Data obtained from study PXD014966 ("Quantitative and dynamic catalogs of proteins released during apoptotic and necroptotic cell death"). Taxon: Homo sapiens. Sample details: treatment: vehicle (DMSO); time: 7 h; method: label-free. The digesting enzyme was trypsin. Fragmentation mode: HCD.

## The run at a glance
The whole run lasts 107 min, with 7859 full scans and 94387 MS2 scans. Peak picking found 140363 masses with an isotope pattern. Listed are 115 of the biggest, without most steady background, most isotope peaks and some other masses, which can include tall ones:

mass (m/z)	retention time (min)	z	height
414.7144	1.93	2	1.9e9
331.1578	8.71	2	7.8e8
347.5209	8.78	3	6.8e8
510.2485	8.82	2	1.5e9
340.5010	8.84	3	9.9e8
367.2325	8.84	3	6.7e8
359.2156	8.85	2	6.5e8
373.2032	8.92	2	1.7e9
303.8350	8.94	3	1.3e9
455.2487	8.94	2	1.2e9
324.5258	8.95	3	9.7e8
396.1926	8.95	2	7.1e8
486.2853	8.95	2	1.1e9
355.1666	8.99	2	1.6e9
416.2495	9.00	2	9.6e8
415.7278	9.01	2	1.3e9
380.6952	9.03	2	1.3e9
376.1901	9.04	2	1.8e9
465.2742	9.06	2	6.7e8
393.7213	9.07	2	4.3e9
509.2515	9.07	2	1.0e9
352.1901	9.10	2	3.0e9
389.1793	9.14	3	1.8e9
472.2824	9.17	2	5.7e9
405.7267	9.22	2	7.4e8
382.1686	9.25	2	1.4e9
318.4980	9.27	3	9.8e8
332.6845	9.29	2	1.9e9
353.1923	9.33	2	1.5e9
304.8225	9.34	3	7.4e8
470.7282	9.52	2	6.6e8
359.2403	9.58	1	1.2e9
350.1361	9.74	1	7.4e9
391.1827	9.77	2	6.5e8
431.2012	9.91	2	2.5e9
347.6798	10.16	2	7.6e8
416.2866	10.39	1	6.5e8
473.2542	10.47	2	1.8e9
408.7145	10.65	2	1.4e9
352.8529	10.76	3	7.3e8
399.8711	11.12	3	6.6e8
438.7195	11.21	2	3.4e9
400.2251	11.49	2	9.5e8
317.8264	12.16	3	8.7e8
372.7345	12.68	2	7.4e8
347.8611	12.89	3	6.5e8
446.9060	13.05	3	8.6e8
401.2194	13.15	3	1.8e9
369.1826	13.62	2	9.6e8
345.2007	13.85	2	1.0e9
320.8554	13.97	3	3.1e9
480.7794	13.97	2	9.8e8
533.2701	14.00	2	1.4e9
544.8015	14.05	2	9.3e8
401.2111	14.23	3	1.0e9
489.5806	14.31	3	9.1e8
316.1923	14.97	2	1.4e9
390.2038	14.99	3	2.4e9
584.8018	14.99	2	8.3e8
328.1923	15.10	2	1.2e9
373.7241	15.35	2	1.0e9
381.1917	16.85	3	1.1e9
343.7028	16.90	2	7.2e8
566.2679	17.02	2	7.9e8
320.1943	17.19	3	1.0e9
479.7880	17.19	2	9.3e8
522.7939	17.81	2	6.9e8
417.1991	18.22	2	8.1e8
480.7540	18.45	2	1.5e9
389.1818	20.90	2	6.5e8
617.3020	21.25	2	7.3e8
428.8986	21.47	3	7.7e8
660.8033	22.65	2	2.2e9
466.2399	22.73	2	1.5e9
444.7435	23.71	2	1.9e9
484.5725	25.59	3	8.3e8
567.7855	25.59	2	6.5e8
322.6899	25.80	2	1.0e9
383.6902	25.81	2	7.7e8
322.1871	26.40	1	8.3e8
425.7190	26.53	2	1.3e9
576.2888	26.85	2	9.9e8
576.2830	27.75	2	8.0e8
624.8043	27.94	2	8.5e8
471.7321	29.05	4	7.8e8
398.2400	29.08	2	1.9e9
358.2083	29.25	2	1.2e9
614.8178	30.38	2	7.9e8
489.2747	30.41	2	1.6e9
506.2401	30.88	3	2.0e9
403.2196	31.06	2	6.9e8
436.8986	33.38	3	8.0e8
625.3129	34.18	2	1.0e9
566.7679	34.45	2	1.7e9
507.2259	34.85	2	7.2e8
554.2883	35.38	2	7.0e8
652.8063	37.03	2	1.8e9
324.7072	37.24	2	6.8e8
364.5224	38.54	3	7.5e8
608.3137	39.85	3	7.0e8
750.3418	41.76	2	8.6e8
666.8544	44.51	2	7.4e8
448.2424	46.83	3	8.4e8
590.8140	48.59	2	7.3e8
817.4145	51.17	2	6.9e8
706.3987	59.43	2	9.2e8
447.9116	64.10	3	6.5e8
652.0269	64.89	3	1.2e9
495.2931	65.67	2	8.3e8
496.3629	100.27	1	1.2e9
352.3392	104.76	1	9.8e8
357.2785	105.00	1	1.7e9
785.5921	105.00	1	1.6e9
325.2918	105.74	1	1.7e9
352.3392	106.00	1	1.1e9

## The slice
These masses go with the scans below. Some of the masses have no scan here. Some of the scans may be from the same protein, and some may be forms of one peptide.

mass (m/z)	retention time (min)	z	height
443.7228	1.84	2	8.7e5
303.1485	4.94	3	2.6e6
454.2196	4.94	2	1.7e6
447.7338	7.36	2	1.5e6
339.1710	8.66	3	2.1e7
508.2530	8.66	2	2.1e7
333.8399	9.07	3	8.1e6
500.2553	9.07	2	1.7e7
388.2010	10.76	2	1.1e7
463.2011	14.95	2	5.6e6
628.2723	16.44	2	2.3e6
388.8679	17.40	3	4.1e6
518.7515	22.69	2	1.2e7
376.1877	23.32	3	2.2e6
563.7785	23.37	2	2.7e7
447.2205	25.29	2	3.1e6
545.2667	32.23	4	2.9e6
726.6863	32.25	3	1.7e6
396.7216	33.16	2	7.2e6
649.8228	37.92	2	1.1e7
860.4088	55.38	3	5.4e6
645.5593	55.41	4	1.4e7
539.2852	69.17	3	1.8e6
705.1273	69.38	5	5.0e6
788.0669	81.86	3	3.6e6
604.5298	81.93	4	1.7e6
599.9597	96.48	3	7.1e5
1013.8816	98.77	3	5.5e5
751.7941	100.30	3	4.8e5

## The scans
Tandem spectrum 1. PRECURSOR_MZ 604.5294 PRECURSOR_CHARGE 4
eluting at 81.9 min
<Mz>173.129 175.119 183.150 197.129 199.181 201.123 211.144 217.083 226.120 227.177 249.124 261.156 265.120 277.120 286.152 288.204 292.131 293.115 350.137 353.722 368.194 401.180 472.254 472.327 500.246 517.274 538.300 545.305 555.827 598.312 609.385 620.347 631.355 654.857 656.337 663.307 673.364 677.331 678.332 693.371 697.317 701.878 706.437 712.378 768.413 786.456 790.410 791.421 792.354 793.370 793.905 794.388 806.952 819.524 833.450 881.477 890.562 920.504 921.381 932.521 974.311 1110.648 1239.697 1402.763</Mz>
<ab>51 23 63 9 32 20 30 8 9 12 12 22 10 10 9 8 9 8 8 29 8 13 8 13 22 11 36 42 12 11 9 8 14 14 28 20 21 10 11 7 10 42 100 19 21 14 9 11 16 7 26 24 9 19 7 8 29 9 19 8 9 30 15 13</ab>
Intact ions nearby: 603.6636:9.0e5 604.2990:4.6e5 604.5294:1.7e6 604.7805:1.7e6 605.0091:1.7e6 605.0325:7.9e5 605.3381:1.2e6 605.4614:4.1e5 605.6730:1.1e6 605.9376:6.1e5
Fragment assignments:
y_2	261.156
y_5	545.305
y_6	673.364
y_7	786.456
b_2	286.152
b_3	401.180
b_4	500.246
b_5	663.307
b_6	792.354
b_7	974.311
y_6-NH3	656.337
a_4	472.254
Hits:
- ERDVYEELLTQAEIQGNINK + an iron(III) ion in place of three protons (+52.911 Da) (site open)	good, 90%
Protein: Ras GTPase-activating-like protein IQGAP1 (IQGAP1, P46940)

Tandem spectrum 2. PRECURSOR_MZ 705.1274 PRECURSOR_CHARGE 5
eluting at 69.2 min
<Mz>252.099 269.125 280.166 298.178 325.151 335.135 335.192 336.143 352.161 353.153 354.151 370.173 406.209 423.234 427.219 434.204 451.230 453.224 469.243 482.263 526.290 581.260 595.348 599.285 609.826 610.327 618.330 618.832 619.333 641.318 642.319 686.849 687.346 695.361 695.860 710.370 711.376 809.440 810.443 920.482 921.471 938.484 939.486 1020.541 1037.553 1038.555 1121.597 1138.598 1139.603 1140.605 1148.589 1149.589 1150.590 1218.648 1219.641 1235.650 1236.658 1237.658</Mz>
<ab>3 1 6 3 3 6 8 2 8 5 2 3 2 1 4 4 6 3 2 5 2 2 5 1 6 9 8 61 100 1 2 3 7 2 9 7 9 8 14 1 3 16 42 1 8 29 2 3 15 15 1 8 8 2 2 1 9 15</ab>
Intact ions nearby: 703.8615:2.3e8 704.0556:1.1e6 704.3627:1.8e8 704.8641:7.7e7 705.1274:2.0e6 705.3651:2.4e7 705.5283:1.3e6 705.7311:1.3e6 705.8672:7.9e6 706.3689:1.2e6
Fragment assignments: none made
Hits: no reliable match

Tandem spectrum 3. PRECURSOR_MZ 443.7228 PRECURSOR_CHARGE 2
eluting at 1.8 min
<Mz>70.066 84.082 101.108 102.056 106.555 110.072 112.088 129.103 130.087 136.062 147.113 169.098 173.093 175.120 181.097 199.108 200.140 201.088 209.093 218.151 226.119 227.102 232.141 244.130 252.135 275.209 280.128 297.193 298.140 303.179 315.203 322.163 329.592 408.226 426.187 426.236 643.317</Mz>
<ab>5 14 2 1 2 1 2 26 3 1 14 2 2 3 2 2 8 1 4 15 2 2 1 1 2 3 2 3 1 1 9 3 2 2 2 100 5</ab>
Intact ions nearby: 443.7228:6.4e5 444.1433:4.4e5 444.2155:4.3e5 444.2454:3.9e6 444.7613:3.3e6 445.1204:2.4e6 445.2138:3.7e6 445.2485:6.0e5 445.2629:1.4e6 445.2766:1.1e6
Fragment assignments:
y_1	175.120
y_2	232.141
y_6	643.317
y_6^2+	322.163
b_2	244.130
b_2-H2O	226.119
b_2-NH3	227.102
a_1	101.108
immonium P	70.066
immonium K-NH3	84.082
immonium E	102.056
immonium R-NH3	112.088
Hits:
- KDPNAEGR	good, 90%
Protein: Activating signal cointegrator 1 complex subunit 1 (ASCC1, Q8N9N2)

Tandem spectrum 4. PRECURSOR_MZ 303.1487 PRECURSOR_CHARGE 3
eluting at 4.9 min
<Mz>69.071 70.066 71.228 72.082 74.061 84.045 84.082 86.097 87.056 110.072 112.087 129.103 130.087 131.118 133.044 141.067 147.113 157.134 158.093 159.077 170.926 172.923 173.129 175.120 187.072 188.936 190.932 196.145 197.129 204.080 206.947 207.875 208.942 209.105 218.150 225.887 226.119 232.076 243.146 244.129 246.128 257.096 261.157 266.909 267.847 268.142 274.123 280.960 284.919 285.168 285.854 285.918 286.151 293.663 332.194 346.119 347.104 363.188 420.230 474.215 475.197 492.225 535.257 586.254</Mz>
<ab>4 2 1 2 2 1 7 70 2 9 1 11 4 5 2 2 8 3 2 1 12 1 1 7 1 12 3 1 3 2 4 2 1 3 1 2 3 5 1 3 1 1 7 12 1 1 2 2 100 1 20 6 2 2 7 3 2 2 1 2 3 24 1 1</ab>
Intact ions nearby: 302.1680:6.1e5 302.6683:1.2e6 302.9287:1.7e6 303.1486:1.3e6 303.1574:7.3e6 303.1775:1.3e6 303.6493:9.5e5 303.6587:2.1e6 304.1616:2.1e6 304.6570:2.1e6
Fragment assignments:
y_1	175.120
y_4	586.254
b_2	209.105
y_1-NH3	158.093
immonium L/I	86.097
immonium N	87.056
immonium H	110.072
immonium R-NH3	112.087
immonium C(cam)	133.044
Hits:
- HALNC(cam)HR	speculative, 35%
- something else	fair, 65%
Protein: Pre-B-cell leukemia transcription factor 1 (PBX1, P40424) (or a close relative), if the peptide is right

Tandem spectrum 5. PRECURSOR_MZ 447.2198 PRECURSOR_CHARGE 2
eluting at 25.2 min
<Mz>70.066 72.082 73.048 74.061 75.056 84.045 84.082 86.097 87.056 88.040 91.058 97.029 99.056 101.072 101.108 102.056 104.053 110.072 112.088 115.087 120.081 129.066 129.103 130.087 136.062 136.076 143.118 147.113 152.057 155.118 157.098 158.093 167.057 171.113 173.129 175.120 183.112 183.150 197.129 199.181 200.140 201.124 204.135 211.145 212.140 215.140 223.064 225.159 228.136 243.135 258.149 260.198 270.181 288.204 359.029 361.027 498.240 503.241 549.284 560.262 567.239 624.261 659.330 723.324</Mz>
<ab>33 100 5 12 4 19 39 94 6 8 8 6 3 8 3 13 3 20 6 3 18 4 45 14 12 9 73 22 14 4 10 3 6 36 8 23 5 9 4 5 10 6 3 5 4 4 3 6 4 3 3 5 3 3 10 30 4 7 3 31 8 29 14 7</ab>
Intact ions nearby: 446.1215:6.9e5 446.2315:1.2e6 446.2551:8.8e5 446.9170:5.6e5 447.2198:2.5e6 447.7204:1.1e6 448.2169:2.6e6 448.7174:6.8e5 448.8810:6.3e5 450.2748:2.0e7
Fragment assignments:
y_1	175.120
y_5	567.239
y_6	624.261
y_7	723.324
b_2	171.113
b_3	270.181
y_1-NH3	158.093
y_5-CH4SO	503.241
y_6-CH4SO	560.262
y_7-CH4SO	659.330
a_2	143.118
internal VG-CO	129.103
internal VG	157.098
immonium V	72.082
immonium L/I	86.097
immonium M	104.053
immonium R-NH3	112.088
Hits:
- GIVGGGM(ox)MR	tentative, 50%
- GIVGGGMM(ox)R	tentative, 50%
Protein: Ras GTPase-activating protein-binding protein 2 (G3BP2, Q9UN86)

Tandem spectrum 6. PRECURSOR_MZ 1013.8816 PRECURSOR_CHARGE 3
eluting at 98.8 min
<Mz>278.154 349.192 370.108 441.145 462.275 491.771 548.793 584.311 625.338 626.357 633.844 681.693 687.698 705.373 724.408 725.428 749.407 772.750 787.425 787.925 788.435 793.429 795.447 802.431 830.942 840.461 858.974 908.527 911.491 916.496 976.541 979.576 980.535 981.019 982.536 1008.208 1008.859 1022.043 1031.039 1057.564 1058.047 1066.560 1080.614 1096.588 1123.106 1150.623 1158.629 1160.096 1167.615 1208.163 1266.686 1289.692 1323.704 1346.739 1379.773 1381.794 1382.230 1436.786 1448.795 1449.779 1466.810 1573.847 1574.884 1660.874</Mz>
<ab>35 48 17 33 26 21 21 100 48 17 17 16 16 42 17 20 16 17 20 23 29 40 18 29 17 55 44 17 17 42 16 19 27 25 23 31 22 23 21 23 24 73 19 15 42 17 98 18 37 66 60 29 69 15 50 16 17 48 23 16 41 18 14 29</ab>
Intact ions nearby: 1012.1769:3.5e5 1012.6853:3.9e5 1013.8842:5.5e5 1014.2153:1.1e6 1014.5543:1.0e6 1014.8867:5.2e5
Fragment assignments:
y_2	278.154
y_3	349.192
y_4	462.275
y_5	625.338
y_6	724.408
y_7	795.447
y_8	908.527
y_9	979.576
y_10	1080.614
y_12	1323.704
y_13	1436.786
y_14	1573.847
y_14^2+	787.425
y_15	1660.874
y_15^2+	830.942
b_5	626.357
b_6	725.428
b_7	840.461
b_8	911.491
b_9	982.536
b_9^2+	491.771
b_10	1096.588
b_10^2+	548.793
b_11	1167.615
b_11^2+	584.311
b_12	1266.686
b_12^2+	633.844
b_13	1379.773
b_14	1466.810
b_15^2+	802.431
b_16^2+	858.974
b_17^2+	916.496
b_19^2+	1031.039
b_20^2+	1066.560
b_21^2+	1123.106
b_22^2+	1158.629
b_23^2+	1208.163
b_24^2+	1289.692
b_14-H2O	1448.795
b_14-NH3	1449.779
b_15-H2O^2+	793.429
b_19-H2O^2+	1022.043
b_20-H2O^2+	1057.564
b_20-NH3^2+	1058.047
prec-NH3^3+	1008.208
y_14^2+ M+1	787.925
Hits:
- RLNEIVDAANAVISHIDQTALAVYIAMK	firm, 99%
Protein: Tripeptidyl-peptidase 2 (TPP2, P29144)

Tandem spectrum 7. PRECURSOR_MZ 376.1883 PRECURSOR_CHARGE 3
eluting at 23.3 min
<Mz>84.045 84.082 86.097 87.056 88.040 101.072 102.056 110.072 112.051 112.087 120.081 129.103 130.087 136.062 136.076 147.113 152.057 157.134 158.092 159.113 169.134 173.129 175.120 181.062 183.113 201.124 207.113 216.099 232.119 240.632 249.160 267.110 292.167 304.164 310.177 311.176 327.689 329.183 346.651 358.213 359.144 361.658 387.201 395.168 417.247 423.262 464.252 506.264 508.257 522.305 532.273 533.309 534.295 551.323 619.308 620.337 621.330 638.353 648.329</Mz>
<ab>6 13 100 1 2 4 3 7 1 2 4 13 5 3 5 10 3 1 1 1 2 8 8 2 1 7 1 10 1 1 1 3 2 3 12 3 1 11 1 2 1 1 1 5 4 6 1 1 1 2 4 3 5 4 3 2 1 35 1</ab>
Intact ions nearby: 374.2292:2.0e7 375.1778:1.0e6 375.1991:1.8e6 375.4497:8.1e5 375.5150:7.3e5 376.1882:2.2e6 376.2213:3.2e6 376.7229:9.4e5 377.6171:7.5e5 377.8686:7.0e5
Fragment assignments:
y_1	175.120
y_2	304.164
y_3	417.247
y_4	532.273
y_5	619.308
b_2	267.110
b_3	395.168
b_4	508.257
y_1-NH3	158.092
b_6-H2O^2+	346.651
internal IS-CO	173.129
internal IS-H2O	183.113
internal IS	201.124
internal QIS	329.183
immonium E-H2O	84.045
immonium L/I	86.097
immonium D	88.040
immonium Q	101.072
immonium E	102.056
immonium H	110.072
immonium R-NH3	112.087
Hits:
- HEQISDLER	firm, 99%
Protein: Tripeptidyl-peptidase 2 (TPP2, P29144)

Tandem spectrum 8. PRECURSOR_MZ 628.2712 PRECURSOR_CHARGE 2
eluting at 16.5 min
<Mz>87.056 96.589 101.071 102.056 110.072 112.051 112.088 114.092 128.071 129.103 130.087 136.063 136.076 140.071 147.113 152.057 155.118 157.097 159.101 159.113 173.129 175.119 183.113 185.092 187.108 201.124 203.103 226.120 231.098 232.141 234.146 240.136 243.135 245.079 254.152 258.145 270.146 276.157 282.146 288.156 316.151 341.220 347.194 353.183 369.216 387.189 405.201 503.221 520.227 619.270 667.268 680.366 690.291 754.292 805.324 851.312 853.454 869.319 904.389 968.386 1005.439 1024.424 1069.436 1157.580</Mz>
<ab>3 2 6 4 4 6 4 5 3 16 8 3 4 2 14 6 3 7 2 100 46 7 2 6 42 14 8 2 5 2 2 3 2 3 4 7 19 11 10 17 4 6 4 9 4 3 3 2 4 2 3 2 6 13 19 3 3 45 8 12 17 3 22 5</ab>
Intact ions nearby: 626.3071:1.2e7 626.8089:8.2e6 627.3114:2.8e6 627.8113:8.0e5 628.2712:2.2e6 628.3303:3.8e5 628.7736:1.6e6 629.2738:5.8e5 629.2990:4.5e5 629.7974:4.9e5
Fragment assignments:
y_1	147.113
y_2	276.157
y_3	405.201
y_4	520.227
y_5	667.268
y_6	754.292
y_7	869.319
y_8	968.386
y_9	1069.436
b_2	187.108
b_3	288.156
y_1-H2O	129.103
y_1-NH3	130.087
y_2-H2O	258.145
y_3-H2O	387.189
y_6-CH4SO	690.291
y_7-CH4SO	805.324
y_7-H2O	851.312
y_8-CH4SO	904.389
y_9-CH4SO	1005.439
b_3-H2O	270.146
b_4-H2O	369.216
a_2	159.113
prec-H2O^2+	619.270
internal VT-CO	173.129
internal VT-H2O	183.113
internal VT	201.124
internal DE	245.079
internal TVD	316.151
immonium E	102.056
Hits:
- SVTVDSM(ox)DEEK	firm, 99%
Protein: Transcription initiation factor IIE subunit beta (GTF2E2, P29084)

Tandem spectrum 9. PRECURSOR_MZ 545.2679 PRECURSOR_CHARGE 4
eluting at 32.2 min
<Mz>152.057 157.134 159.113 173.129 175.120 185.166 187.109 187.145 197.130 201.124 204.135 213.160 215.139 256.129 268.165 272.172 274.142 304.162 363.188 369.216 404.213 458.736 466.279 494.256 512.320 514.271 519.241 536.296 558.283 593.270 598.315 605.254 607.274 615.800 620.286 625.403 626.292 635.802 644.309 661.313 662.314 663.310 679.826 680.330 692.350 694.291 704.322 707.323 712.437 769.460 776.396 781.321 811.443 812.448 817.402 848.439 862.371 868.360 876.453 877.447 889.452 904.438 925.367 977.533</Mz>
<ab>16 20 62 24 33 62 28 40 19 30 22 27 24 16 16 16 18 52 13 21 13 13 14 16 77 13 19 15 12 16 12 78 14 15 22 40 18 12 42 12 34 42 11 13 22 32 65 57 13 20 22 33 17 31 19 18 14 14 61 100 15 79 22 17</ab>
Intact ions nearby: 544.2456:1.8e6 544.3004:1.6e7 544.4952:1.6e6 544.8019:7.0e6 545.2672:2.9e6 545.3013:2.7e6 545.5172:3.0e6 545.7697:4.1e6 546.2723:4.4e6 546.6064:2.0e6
Fragment assignments:
y_2	204.135
y_4	404.213
y_5	519.241
y_6	620.286
y_7	707.323
b_8^2+	458.736
b_9^2+	494.256
b_10^2+	558.283
b_11^2+	615.800
b_12^2+	644.309
b_13^2+	679.826
y_2-NH3	187.109
b_12-NH3^2+	635.802
b_13^2+ M+1	680.330
Hits:
- ADHLLHTQAQDGAISTDAEGK	firm, 99%
Protein: Tripeptidyl-peptidase 2 (TPP2, P29144)

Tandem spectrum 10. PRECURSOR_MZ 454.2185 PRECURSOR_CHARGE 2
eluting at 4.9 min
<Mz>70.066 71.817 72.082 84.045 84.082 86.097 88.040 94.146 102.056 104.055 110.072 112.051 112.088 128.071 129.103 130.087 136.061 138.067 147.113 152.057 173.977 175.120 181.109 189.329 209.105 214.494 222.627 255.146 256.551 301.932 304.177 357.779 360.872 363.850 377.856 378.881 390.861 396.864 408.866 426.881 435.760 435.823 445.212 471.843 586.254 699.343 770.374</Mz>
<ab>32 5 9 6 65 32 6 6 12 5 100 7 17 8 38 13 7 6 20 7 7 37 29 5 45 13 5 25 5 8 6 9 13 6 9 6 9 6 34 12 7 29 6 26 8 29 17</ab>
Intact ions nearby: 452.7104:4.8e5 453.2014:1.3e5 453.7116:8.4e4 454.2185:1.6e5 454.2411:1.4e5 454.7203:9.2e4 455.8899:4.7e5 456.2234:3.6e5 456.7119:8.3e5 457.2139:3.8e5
Fragment assignments:
y_1	175.120
y_4	586.254
y_5	699.343
y_6	770.374
b_2	209.105
b_3-H2O	304.177
a_2	181.109
prec-H2O^2+	445.212
immonium L/I	86.097
immonium H	110.072
immonium R-NH3	112.088
Hits:
- HALNC(cam)HR	good, 95%
Protein: Pre-B-cell leukemia transcription factor 1 (PBX1, P40424) (or a close relative)

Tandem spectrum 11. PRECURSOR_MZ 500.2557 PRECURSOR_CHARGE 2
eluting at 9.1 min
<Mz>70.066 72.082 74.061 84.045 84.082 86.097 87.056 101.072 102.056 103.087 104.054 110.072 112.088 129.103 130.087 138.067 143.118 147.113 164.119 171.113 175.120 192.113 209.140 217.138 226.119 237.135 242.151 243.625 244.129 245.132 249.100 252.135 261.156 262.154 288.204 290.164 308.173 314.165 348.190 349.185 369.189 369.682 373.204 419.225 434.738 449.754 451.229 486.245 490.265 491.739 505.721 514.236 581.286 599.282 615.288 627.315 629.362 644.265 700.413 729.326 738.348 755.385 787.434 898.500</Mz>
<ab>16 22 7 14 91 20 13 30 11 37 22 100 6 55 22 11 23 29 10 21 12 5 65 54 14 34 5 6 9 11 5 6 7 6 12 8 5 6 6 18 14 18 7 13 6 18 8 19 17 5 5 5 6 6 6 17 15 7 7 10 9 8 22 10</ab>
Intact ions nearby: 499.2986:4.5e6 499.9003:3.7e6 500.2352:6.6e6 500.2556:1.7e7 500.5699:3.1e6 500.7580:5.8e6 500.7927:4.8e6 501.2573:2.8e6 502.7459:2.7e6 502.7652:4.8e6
Fragment assignments:
y_1	147.113
y_2	261.156
y_3	348.190
y_4	419.225
y_5	490.265
y_6	627.315
y_6^2+	314.165
y_7	755.385
y_8^2+	434.738
b_2	245.132
b_5	581.286
y_1-H2O	129.103
y_1-NH3	130.087
y_2-NH3	244.129
y_7-NH3	738.348
y_7-H2O^2+	369.189
y_7-NH3^2+	369.682
a_2	217.138
prec-NH3^2+	491.739
immonium Q-NH3	84.045
immonium K-NH3	84.082
immonium L/I	86.097
immonium N	87.056
immonium Q	101.072
immonium M	104.054
immonium H	110.072
Hits:
- MLQHAASNK	firm, 99%
Protein: Ras GTPase-activating-like protein IQGAP1 (IQGAP1, P46940)
Further peaks fit a co-eluting peptide: HVAVTNM(ox)NEHSSR [z=3] - y_1 175.120, b_2 237.135, y_2 262.154, b_3 308.173, y_3 349.185, y_4 486.245, y_5 615.288, y_6 729.326

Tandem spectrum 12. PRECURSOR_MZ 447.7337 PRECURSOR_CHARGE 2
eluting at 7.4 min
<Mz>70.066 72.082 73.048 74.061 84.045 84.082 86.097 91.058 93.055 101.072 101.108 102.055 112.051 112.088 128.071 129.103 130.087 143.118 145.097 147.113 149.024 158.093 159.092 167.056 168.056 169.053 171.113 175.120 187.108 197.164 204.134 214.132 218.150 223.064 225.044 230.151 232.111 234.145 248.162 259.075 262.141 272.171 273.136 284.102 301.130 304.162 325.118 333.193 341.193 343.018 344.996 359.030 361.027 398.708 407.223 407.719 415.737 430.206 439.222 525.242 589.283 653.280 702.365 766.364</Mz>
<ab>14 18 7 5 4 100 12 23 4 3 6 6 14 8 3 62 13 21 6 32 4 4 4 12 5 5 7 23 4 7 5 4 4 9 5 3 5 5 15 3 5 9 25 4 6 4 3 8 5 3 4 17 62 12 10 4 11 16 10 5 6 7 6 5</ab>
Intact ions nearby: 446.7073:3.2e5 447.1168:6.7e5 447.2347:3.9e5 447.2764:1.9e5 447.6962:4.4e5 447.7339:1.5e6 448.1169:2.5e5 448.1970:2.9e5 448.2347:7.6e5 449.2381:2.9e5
Fragment assignments:
y_1	147.113
y_2	248.162
y_5	653.280
y_6	766.364
y_1-H2O	129.103
y_1-NH3	130.087
y_2-H2O	230.151
y_5-CH4SO	589.283
y_6-CH4SO	702.365
a_1	101.108
prec-CH4SO^2+	415.737
prec-NH3^2+	439.222
immonium T	74.061
immonium E-H2O	84.045
immonium K-NH3	84.082
immonium L/I	86.097
immonium E	102.055
Hits:
- KIEM(ox)ETK	good, 90%
Protein: Activating signal cointegrator 1 complex subunit 1 (ASCC1, Q8N9N2)

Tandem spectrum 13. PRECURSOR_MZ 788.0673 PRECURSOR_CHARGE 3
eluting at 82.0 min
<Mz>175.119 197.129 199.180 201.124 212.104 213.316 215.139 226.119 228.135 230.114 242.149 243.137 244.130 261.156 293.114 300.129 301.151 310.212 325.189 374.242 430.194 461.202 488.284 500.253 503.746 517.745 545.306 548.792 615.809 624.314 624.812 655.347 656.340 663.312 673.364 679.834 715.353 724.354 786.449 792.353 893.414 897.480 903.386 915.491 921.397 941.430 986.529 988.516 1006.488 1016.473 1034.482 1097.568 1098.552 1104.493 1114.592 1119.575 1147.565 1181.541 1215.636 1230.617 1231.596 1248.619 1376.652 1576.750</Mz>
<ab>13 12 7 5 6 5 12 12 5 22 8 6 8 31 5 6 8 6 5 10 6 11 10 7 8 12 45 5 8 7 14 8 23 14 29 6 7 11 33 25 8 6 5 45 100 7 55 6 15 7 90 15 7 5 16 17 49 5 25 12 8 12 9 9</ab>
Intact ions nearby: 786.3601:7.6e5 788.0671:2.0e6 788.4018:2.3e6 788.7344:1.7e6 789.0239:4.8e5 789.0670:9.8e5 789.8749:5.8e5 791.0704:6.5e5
Against scan 1, the neutral mass is about 52.91 Da lighter. The peaks in common include that scan's b_4, b_5, b_6, y_2, y_5, y_6 and y_7. Shifted by that mass: that scan's b_7 to 921.397.
Fragment assignments:
y_2	261.156
y_3	374.242
y_4	488.284
y_5	545.306
y_6	673.364
y_7	786.449
y_8	915.491
y_9	986.529
y_10	1114.592
y_11	1215.636
b_4	500.253
b_5	663.312
b_6	792.353
b_7	921.397
b_7^2+	461.202
b_8	1034.482
b_8^2+	517.745
b_9	1147.565
b_10	1248.619
b_10^2+	624.812
b_12^2+	724.354
b_13	1576.750
y_2-NH3	244.130
y_6-NH3	656.340
y_8-H2O	897.480
y_10-NH3	1097.568
y_10-H2O^2+	548.792
b_7-H2O	903.386
b_8-H2O	1016.473
b_10-NH3	1231.596
b_10-H2O^2+	615.809
b_11-H2O^2+	679.834
b_12-H2O^2+	715.353
a_8	1006.488
a_9	1119.575
internal LT-H2O	197.129
internal TQ-H2O	212.104
internal LT	215.139
internal NI	228.135
internal TQ	230.114
internal IQ	242.149
internal EL	243.137
internal YE	293.114
internal QGN	300.129
internal TQA	301.151
internal TQAE	430.194
Hits:
- ERDVYEELLTQAEIQGNINK	firm, 99%
Protein: Ras GTPase-activating-like protein IQGAP1 (IQGAP1, P46940)

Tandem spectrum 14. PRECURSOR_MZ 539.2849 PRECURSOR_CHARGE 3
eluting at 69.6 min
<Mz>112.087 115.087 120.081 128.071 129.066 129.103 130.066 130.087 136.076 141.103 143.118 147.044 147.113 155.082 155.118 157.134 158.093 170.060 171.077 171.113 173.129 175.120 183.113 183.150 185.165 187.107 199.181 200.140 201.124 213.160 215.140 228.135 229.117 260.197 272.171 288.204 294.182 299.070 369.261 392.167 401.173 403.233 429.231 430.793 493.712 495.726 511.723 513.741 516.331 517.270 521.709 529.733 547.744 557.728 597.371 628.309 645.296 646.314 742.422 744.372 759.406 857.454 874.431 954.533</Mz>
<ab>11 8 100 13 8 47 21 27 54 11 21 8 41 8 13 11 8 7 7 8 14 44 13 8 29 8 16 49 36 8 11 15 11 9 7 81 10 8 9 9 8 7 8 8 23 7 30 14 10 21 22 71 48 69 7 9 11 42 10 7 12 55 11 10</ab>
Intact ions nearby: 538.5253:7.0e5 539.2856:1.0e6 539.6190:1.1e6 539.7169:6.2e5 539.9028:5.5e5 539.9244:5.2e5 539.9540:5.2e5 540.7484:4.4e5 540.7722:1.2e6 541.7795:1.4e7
Fragment assignments:
y_1	175.120
y_2	288.204
y_3	403.233
y_4	517.270
y_5	646.314
y_6	759.406
y_7	874.431
b_2	213.160
b_3	369.261
b_4	516.331
b_6	742.422
b_7	857.454
b_7^2+	429.231
y_1-NH3	158.093
y_5-H2O	628.309
a_2	185.165
immonium R-NH3	112.087
immonium F	120.081
Hits:
- LVRFPEDLENDIR	firm, 99%
Protein: Histone acetyltransferase type B catalytic subunit (HAT1, O14929)

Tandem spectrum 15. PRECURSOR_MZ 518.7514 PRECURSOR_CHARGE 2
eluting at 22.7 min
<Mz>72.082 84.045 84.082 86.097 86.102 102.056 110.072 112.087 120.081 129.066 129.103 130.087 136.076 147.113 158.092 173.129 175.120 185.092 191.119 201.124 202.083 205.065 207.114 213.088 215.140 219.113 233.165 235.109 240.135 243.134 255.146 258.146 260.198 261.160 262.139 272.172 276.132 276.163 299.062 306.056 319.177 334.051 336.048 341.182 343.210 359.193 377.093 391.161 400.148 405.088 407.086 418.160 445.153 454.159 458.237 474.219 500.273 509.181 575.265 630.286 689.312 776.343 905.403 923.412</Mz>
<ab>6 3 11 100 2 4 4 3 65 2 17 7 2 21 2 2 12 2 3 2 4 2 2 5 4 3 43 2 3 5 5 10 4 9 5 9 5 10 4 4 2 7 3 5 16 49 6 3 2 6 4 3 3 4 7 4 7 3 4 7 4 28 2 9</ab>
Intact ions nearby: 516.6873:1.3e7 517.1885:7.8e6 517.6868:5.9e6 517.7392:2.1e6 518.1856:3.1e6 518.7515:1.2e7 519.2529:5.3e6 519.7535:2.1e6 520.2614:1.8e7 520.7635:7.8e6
Fragment assignments:
y_1	147.113
y_2	262.139
y_3	359.193
y_4	474.219
y_5	575.265
y_6	689.312
y_7	776.343
y_8	923.412
b_2	261.160
y_1-H2O	129.103
y_1-NH3	130.087
y_3-H2O	341.182
y_8-H2O	905.403
a_2	233.165
internal DP-CO	185.092
internal SN	202.083
internal FS-CO	207.114
internal DP	213.088
internal FS	235.109
internal SNTD	418.160
immonium K-NH3	84.082
immonium L/I	86.097
immonium F	120.081
Hits:
- IFSNTDPDK	firm, 99%
Protein: Endoribonuclease LACTB2 (LACTB2, Q53H82)

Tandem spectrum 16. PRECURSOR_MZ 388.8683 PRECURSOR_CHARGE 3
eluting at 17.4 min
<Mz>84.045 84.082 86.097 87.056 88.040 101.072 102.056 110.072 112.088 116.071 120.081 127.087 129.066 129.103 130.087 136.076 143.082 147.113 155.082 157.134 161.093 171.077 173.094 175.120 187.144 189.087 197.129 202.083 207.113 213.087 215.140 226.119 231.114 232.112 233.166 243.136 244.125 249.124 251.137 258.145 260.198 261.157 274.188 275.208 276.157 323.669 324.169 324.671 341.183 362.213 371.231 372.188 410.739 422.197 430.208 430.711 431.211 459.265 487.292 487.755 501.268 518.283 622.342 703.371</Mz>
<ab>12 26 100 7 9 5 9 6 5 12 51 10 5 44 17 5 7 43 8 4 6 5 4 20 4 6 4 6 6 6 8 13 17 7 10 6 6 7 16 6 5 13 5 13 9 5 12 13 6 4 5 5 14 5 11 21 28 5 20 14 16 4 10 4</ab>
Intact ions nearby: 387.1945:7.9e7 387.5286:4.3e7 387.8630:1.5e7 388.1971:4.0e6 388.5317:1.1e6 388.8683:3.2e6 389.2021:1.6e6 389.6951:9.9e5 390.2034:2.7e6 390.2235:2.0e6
Compared with scan 15, this peptide measures about 128.09 Da heavier. The peaks in common include scan 15's b_2 and y_1. Shifted by that mass: that scan's y_3 to 487.292 (y_4 here), y_5 to 703.371 (y_6 here).
Fragment assignments:
y_1	147.113
y_2	275.208
y_4	487.292
y_6	703.371
b_2	261.157
y_1-H2O	129.103
y_1-NH3	130.087
a_2	233.166
internal PDK	341.183
immonium K-NH3	84.082
immonium L/I	86.097
immonium N	87.056
immonium D	88.040
immonium F	120.081
Hits:
- IFSNTDPDKK	firm, 99%
Protein: Endoribonuclease LACTB2 (LACTB2, Q53H82)

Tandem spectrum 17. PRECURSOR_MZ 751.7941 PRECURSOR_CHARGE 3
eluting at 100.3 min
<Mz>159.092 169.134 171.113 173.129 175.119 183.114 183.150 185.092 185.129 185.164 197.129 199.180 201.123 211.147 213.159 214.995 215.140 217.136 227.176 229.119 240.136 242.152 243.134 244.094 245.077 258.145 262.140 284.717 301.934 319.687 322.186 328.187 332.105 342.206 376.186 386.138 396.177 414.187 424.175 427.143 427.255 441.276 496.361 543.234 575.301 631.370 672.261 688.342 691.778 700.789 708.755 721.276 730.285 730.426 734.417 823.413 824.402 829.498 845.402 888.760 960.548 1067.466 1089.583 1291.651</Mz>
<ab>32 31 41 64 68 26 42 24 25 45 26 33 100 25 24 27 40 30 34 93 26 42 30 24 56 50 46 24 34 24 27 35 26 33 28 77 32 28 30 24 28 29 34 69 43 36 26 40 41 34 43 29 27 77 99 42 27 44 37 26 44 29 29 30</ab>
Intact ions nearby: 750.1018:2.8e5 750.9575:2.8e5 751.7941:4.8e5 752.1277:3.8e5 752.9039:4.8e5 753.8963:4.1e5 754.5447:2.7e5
Fragment assignments: none made
Hits: no reliable match

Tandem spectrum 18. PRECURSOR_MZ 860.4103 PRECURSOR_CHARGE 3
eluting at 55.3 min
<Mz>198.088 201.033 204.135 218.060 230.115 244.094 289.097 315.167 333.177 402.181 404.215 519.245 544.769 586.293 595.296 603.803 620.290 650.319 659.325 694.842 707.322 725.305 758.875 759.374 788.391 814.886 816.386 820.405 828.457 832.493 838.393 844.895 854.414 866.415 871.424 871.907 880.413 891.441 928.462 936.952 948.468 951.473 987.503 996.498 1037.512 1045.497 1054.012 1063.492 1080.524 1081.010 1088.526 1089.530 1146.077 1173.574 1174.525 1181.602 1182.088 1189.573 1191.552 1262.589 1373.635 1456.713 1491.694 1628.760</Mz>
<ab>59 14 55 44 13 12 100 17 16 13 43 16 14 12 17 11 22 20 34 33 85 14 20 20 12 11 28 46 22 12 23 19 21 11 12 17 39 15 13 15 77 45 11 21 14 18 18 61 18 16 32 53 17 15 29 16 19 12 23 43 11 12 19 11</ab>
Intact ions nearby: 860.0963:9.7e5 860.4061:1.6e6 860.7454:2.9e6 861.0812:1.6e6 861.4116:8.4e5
Against scan 9, the neutral mass is about 401.17 Da heavier. Shared peaks include scan 9's y_2, y_4, y_5, y_6 and y_7. Moved by the same mass, divided by the ion's charge: scan 9's b_8^2+ to 659.325 (b_12^2+ here), b_9^2+ to 694.842 (b_13^2+ here), b_10^2+ to 758.875 (b_14^2+ here), b_11^2+ to 816.386 (b_15^2+ here), b_12^2+ to 844.895 (b_16^2+ here).
Fragment assignments:
y_2	204.135
y_3	333.177
y_4	404.215
y_5	519.245
y_6	620.290
y_7	707.322
y_8	820.405
y_9	891.441
y_10	948.468
y_11	1063.492
y_12	1191.552
y_13	1262.589
y_15	1491.694
y_16	1628.760
y_16^2+	814.886
y_17^2+	871.424
y_19^2+	996.498
y_20^2+	1054.012
y_21^2+	1089.530
y_22^2+	1146.077
b_2	218.060
b_3	289.097
b_4	402.181
b_7	725.305
b_8	838.393
b_9	951.473
b_10	1088.526
b_10^2+	544.769
b_11	1189.573
b_11^2+	595.296
b_12^2+	659.325
b_13^2+	694.842
b_14^2+	758.875
b_15^2+	816.386
b_16^2+	844.895
b_17^2+	880.413
b_18^2+	936.952
y_3-H2O	315.167
y_12-NH3	1174.525
y_14-NH3	1373.635
y_21-H2O^2+	1080.524
y_21-NH3^2+	1081.010
b_11-H2O^2+	586.293
b_12-H2O^2+	650.319
b_17-NH3^2+	871.907
prec-H2O^3+	854.414
internal TQ	230.115
internal QD	244.094
b_14^2+ M+1	759.374
Hits:
- GC(cam)ALADHLLHTQAQDGAISTDAEGK	firm, 99%
Protein: Tripeptidyl-peptidase 2 (TPP2, P29144)

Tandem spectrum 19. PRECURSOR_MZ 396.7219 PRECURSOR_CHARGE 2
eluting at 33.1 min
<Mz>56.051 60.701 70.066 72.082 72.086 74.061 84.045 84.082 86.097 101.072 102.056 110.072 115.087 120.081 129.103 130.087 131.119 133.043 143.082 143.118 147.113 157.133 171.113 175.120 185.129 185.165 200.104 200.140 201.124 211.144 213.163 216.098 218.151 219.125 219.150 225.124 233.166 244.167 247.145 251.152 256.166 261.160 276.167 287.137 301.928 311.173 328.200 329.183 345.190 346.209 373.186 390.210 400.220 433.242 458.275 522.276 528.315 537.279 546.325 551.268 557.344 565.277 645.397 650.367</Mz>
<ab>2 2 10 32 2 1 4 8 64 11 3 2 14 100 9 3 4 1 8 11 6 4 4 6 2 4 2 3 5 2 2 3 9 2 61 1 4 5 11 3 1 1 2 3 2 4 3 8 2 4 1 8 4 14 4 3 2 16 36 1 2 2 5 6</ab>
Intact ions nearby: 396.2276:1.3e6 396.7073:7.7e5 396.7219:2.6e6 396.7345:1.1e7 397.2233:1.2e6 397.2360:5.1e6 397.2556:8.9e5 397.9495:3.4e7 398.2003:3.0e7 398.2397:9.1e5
Fragment assignments:
y_1	175.120
y_2	276.167
y_3	390.210
y_4	537.279
y_5	650.367
b_2	143.082
b_3	256.166
y_3-NH3	373.186
a_2	115.087
internal AL-CO	157.133
internal AL	185.129
internal NT	216.098
internal LF-CO	233.166
internal LF	261.160
immonium T	74.061
immonium L/I	86.097
immonium F	120.081
Hits:
- AALFNTR	good, 95%
Protein: Exosome complex component RRP42 (EXOSC7, Q15024)

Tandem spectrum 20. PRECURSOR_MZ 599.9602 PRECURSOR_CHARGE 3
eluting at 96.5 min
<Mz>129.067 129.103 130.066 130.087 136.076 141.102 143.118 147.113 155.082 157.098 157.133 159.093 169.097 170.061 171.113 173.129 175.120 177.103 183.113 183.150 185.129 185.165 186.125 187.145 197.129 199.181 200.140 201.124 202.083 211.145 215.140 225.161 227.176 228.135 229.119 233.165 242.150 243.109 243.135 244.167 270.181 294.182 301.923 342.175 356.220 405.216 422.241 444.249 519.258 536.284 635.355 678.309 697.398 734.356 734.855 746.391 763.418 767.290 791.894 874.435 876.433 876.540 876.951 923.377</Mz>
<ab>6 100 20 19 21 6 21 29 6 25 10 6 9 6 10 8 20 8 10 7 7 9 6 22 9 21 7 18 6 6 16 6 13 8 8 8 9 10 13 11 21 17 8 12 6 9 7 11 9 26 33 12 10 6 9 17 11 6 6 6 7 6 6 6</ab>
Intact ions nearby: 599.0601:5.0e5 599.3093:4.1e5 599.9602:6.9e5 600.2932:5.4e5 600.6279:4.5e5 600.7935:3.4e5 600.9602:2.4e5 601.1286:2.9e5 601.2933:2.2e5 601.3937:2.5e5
Fragment assignments:
y_1	147.113
y_2	294.182
y_3	422.241
y_4	536.284
y_5	635.355
y_6	763.418
b_2	157.098
b_3	270.181
b_6	678.309
y_1-NH3	130.087
y_3-NH3	405.216
y_4-NH3	519.258
y_6-NH3	746.391
a_2	129.103
internal LL-CO	199.181
internal QV-CO	200.140
internal DL-CO	201.124
internal IE-CO	215.140
internal LL	227.176
internal QV	228.135
internal DL	229.119
internal LQ	242.150
internal NQ	243.109
internal IE	243.135
Hits:
- GVLLEIEDLQVNQFK with an iron(III) ion in place of three protons (+52.911 Da); the site is not settled	good, 90%
Protein: Ras GTPase-activating-like protein IQGAP1 (IQGAP1, P46940)

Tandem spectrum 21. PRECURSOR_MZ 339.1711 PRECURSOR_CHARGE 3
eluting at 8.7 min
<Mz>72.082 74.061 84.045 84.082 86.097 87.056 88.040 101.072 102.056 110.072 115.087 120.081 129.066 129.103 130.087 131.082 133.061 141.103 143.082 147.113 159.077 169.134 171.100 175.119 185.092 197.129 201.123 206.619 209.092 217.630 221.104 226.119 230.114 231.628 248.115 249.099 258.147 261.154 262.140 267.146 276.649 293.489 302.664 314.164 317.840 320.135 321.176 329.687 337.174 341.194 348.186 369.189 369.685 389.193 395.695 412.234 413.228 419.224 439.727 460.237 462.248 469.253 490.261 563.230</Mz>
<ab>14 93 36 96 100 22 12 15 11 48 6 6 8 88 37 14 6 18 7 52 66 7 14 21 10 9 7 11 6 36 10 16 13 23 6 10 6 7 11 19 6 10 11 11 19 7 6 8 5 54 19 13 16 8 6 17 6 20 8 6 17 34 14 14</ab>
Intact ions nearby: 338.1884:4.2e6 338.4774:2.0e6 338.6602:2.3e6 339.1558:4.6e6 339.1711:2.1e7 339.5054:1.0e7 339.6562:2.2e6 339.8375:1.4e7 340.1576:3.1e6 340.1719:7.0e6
Against scan 11, the neutral mass is about 15.99 Da heavier. The peaks in common include scan 11's y_1, y_2, y_3, y_4, y_5 and y_6^2+.
Fragment assignments:
y_1	147.113
y_1^2+	74.061
y_2	261.154
y_2^2+	131.082
y_3	348.186
y_4	419.224
y_5	490.261
y_6^2+	314.164
b_3	389.193
y_1-H2O	129.103
y_1-NH3	130.087
y_7-H2O^2+	369.189
y_7-NH3^2+	369.685
b_2-CH4SO	197.129
b_4-CH4SO	462.248
prec-CH4SO^3+	317.840
internal AAS	230.114
immonium Q-NH3	84.045
immonium K-NH3	84.082
immonium L/I	86.097
immonium N	87.056
immonium Q	101.072
immonium H	110.072
Hits:
- M(ox)LQHAASNK	firm, 99%
Protein: Ras GTPase-activating-like protein IQGAP1 (IQGAP1, P46940)

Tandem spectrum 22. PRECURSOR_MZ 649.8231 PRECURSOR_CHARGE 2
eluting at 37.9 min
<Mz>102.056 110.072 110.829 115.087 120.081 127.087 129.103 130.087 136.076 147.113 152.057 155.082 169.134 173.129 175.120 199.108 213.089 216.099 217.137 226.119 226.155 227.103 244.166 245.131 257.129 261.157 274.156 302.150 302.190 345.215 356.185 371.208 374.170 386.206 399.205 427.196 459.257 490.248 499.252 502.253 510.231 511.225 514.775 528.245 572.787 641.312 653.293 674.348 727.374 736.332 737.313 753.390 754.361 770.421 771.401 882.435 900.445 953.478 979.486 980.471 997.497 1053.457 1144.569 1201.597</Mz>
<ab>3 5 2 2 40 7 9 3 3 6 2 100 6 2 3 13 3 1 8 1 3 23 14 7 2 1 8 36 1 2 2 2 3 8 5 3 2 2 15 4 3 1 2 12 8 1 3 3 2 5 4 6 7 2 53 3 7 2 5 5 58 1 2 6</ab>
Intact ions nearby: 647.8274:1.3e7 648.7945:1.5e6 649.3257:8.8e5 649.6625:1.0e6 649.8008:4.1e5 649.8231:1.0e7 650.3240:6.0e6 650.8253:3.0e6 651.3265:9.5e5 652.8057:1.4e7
Fragment assignments:
y_1	147.113
y_2	244.166
y_3	345.215
y_4	459.257
y_6	674.348
y_7	771.401
y_7^2+	386.206
y_8	900.445
y_9	997.497
y_9^2+	499.252
y_10	1144.569
y_10^2+	572.787
y_11	1201.597
b_2	155.082
b_3	302.150
b_4	399.205
b_5	528.245
y_1-H2O	129.103
y_1-NH3	130.087
y_2-H2O	226.155
y_7-H2O	753.390
y_8-H2O	882.435
y_9-H2O	979.486
y_9-NH3	980.471
y_9-H2O^2+	490.248
b_5-H2O	510.231
a_2	127.087
a_3	274.156
a_4	371.208
prec-NH3^2+	641.312
internal PT	199.108
internal TN	216.099
internal PE	227.103
internal FP	245.131
internal FPE	374.170
internal PTNN	427.196
internal PEPTNN	653.293
immonium E	102.056
immonium F	120.081
Hits:
- PGFPEPTNNTPK	firm, 99%
Protein: Double-stranded RNA-binding protein Staufen homolog 2 (STAU2, Q9NUL3)

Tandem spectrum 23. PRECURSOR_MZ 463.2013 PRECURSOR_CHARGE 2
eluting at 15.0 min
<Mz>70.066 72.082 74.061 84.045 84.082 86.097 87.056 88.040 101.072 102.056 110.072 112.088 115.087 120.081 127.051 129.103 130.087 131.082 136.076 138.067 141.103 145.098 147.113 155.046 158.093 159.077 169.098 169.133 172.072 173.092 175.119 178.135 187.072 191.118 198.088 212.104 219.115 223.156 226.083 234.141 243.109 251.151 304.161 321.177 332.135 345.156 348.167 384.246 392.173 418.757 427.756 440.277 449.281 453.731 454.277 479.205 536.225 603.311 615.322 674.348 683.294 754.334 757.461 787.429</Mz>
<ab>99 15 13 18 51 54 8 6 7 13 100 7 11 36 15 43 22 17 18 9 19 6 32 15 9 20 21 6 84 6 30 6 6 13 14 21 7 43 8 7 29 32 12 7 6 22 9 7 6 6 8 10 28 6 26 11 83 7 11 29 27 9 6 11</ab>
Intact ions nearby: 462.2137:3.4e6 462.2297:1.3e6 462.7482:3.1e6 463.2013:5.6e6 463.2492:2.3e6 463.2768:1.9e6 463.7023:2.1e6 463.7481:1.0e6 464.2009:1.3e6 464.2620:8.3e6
Fragment assignments:
y_1	175.119
y_3	392.173
y_4	479.205
y_5	536.225
y_6	683.294
y_7	754.334
b_2	172.072
b_3	243.109
y_1-NH3	158.093
b_2-NH3	155.046
b_3-NH3	226.083
immonium N	87.056
immonium R-NH3	112.088
immonium F	120.081
Hits:
- GNAFGSC(cam)GR	firm, 99%
Protein: Disintegrin and metalloproteinase domain-containing protein 15 (ADAM15, Q13444)

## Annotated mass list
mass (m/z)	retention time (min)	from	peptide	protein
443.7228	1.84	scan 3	KDPNAEGR	ASCC1
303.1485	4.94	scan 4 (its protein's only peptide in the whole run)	HALNC(cam)HR (only a guess)	PBX1 (or a close relative), if the peptide is right (rests on one peptide)
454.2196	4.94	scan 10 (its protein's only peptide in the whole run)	HALNC(cam)HR	PBX1 (or a close relative) (rests on one peptide)
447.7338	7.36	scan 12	KIEM(ox)ETK	ASCC1
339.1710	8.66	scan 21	M(ox)LQHAASNK	IQGAP1
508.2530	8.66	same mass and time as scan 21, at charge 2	M(ox)LQHAASNK	IQGAP1
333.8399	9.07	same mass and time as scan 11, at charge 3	MLQHAASNK	IQGAP1
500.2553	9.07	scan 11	MLQHAASNK	IQGAP1
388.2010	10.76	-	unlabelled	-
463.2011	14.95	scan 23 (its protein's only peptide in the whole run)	GNAFGSC(cam)GR	ADAM15 (rests on one peptide)
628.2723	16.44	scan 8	SVTVDSM(ox)DEEK	GTF2E2
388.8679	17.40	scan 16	IFSNTDPDKK	LACTB2
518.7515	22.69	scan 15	IFSNTDPDK	LACTB2
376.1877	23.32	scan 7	HEQISDLER	TPP2
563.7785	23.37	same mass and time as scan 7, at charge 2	HEQISDLER	TPP2
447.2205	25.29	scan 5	GIVGGGM(ox)MR (site uncertain)	G3BP2
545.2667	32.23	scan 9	ADHLLHTQAQDGAISTDAEGK	TPP2
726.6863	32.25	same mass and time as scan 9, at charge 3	ADHLLHTQAQDGAISTDAEGK	TPP2
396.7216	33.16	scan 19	AALFNTR	EXOSC7
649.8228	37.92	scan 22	PGFPEPTNNTPK	STAU2
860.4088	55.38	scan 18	GC(cam)ALADHLLHTQAQDGAISTDAEGK	TPP2
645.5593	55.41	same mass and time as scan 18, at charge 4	GC(cam)ALADHLLHTQAQDGAISTDAEGK	TPP2
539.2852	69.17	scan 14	LVRFPEDLENDIR	HAT1
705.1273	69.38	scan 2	unlabelled	-
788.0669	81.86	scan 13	ERDVYEELLTQAEIQGNINK	IQGAP1
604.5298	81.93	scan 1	ERDVYEELLTQAEIQGNINK and an iron(III) ion in place of three protons (+52.911 Da), position not fixed by the fragments	IQGAP1
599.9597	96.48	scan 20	GVLLEIEDLQVNQFK with an iron(III) ion in place of three protons (+52.911 Da); the site is not settled	IQGAP1
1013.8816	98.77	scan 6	RLNEIVDAANAVISHIDQTALAVYIAMK	TPP2
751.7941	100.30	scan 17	unlabelled	-

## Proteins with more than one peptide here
- Scans 1, 11, 13, 20 and 21: 3 peptides of Ras GTPase-activating-like protein IQGAP1 (IQGAP1, P46940). These scans cover residues 283-302, 1231-1239 and 1572-1586 of its 1657 residues.
- Scans 3 and 12: 2 peptides of Activating signal cointegrator 1 complex subunit 1 (ASCC1, Q8N9N2). These scans cover residues 111-117 and 315-322 of its 400 residues.
- Scans 6, 7, 9 and 18: 4 peptides of Tripeptidyl-peptidase 2 (TPP2, P29144). These scans cover residues 894-902, 1072-1099 and 1128-1152 of its 1249 residues.
- Scans 15 and 16: 2 peptides of Endoribonuclease LACTB2 (LACTB2, Q53H82). These scans cover residues 274-283 of its 288 residues.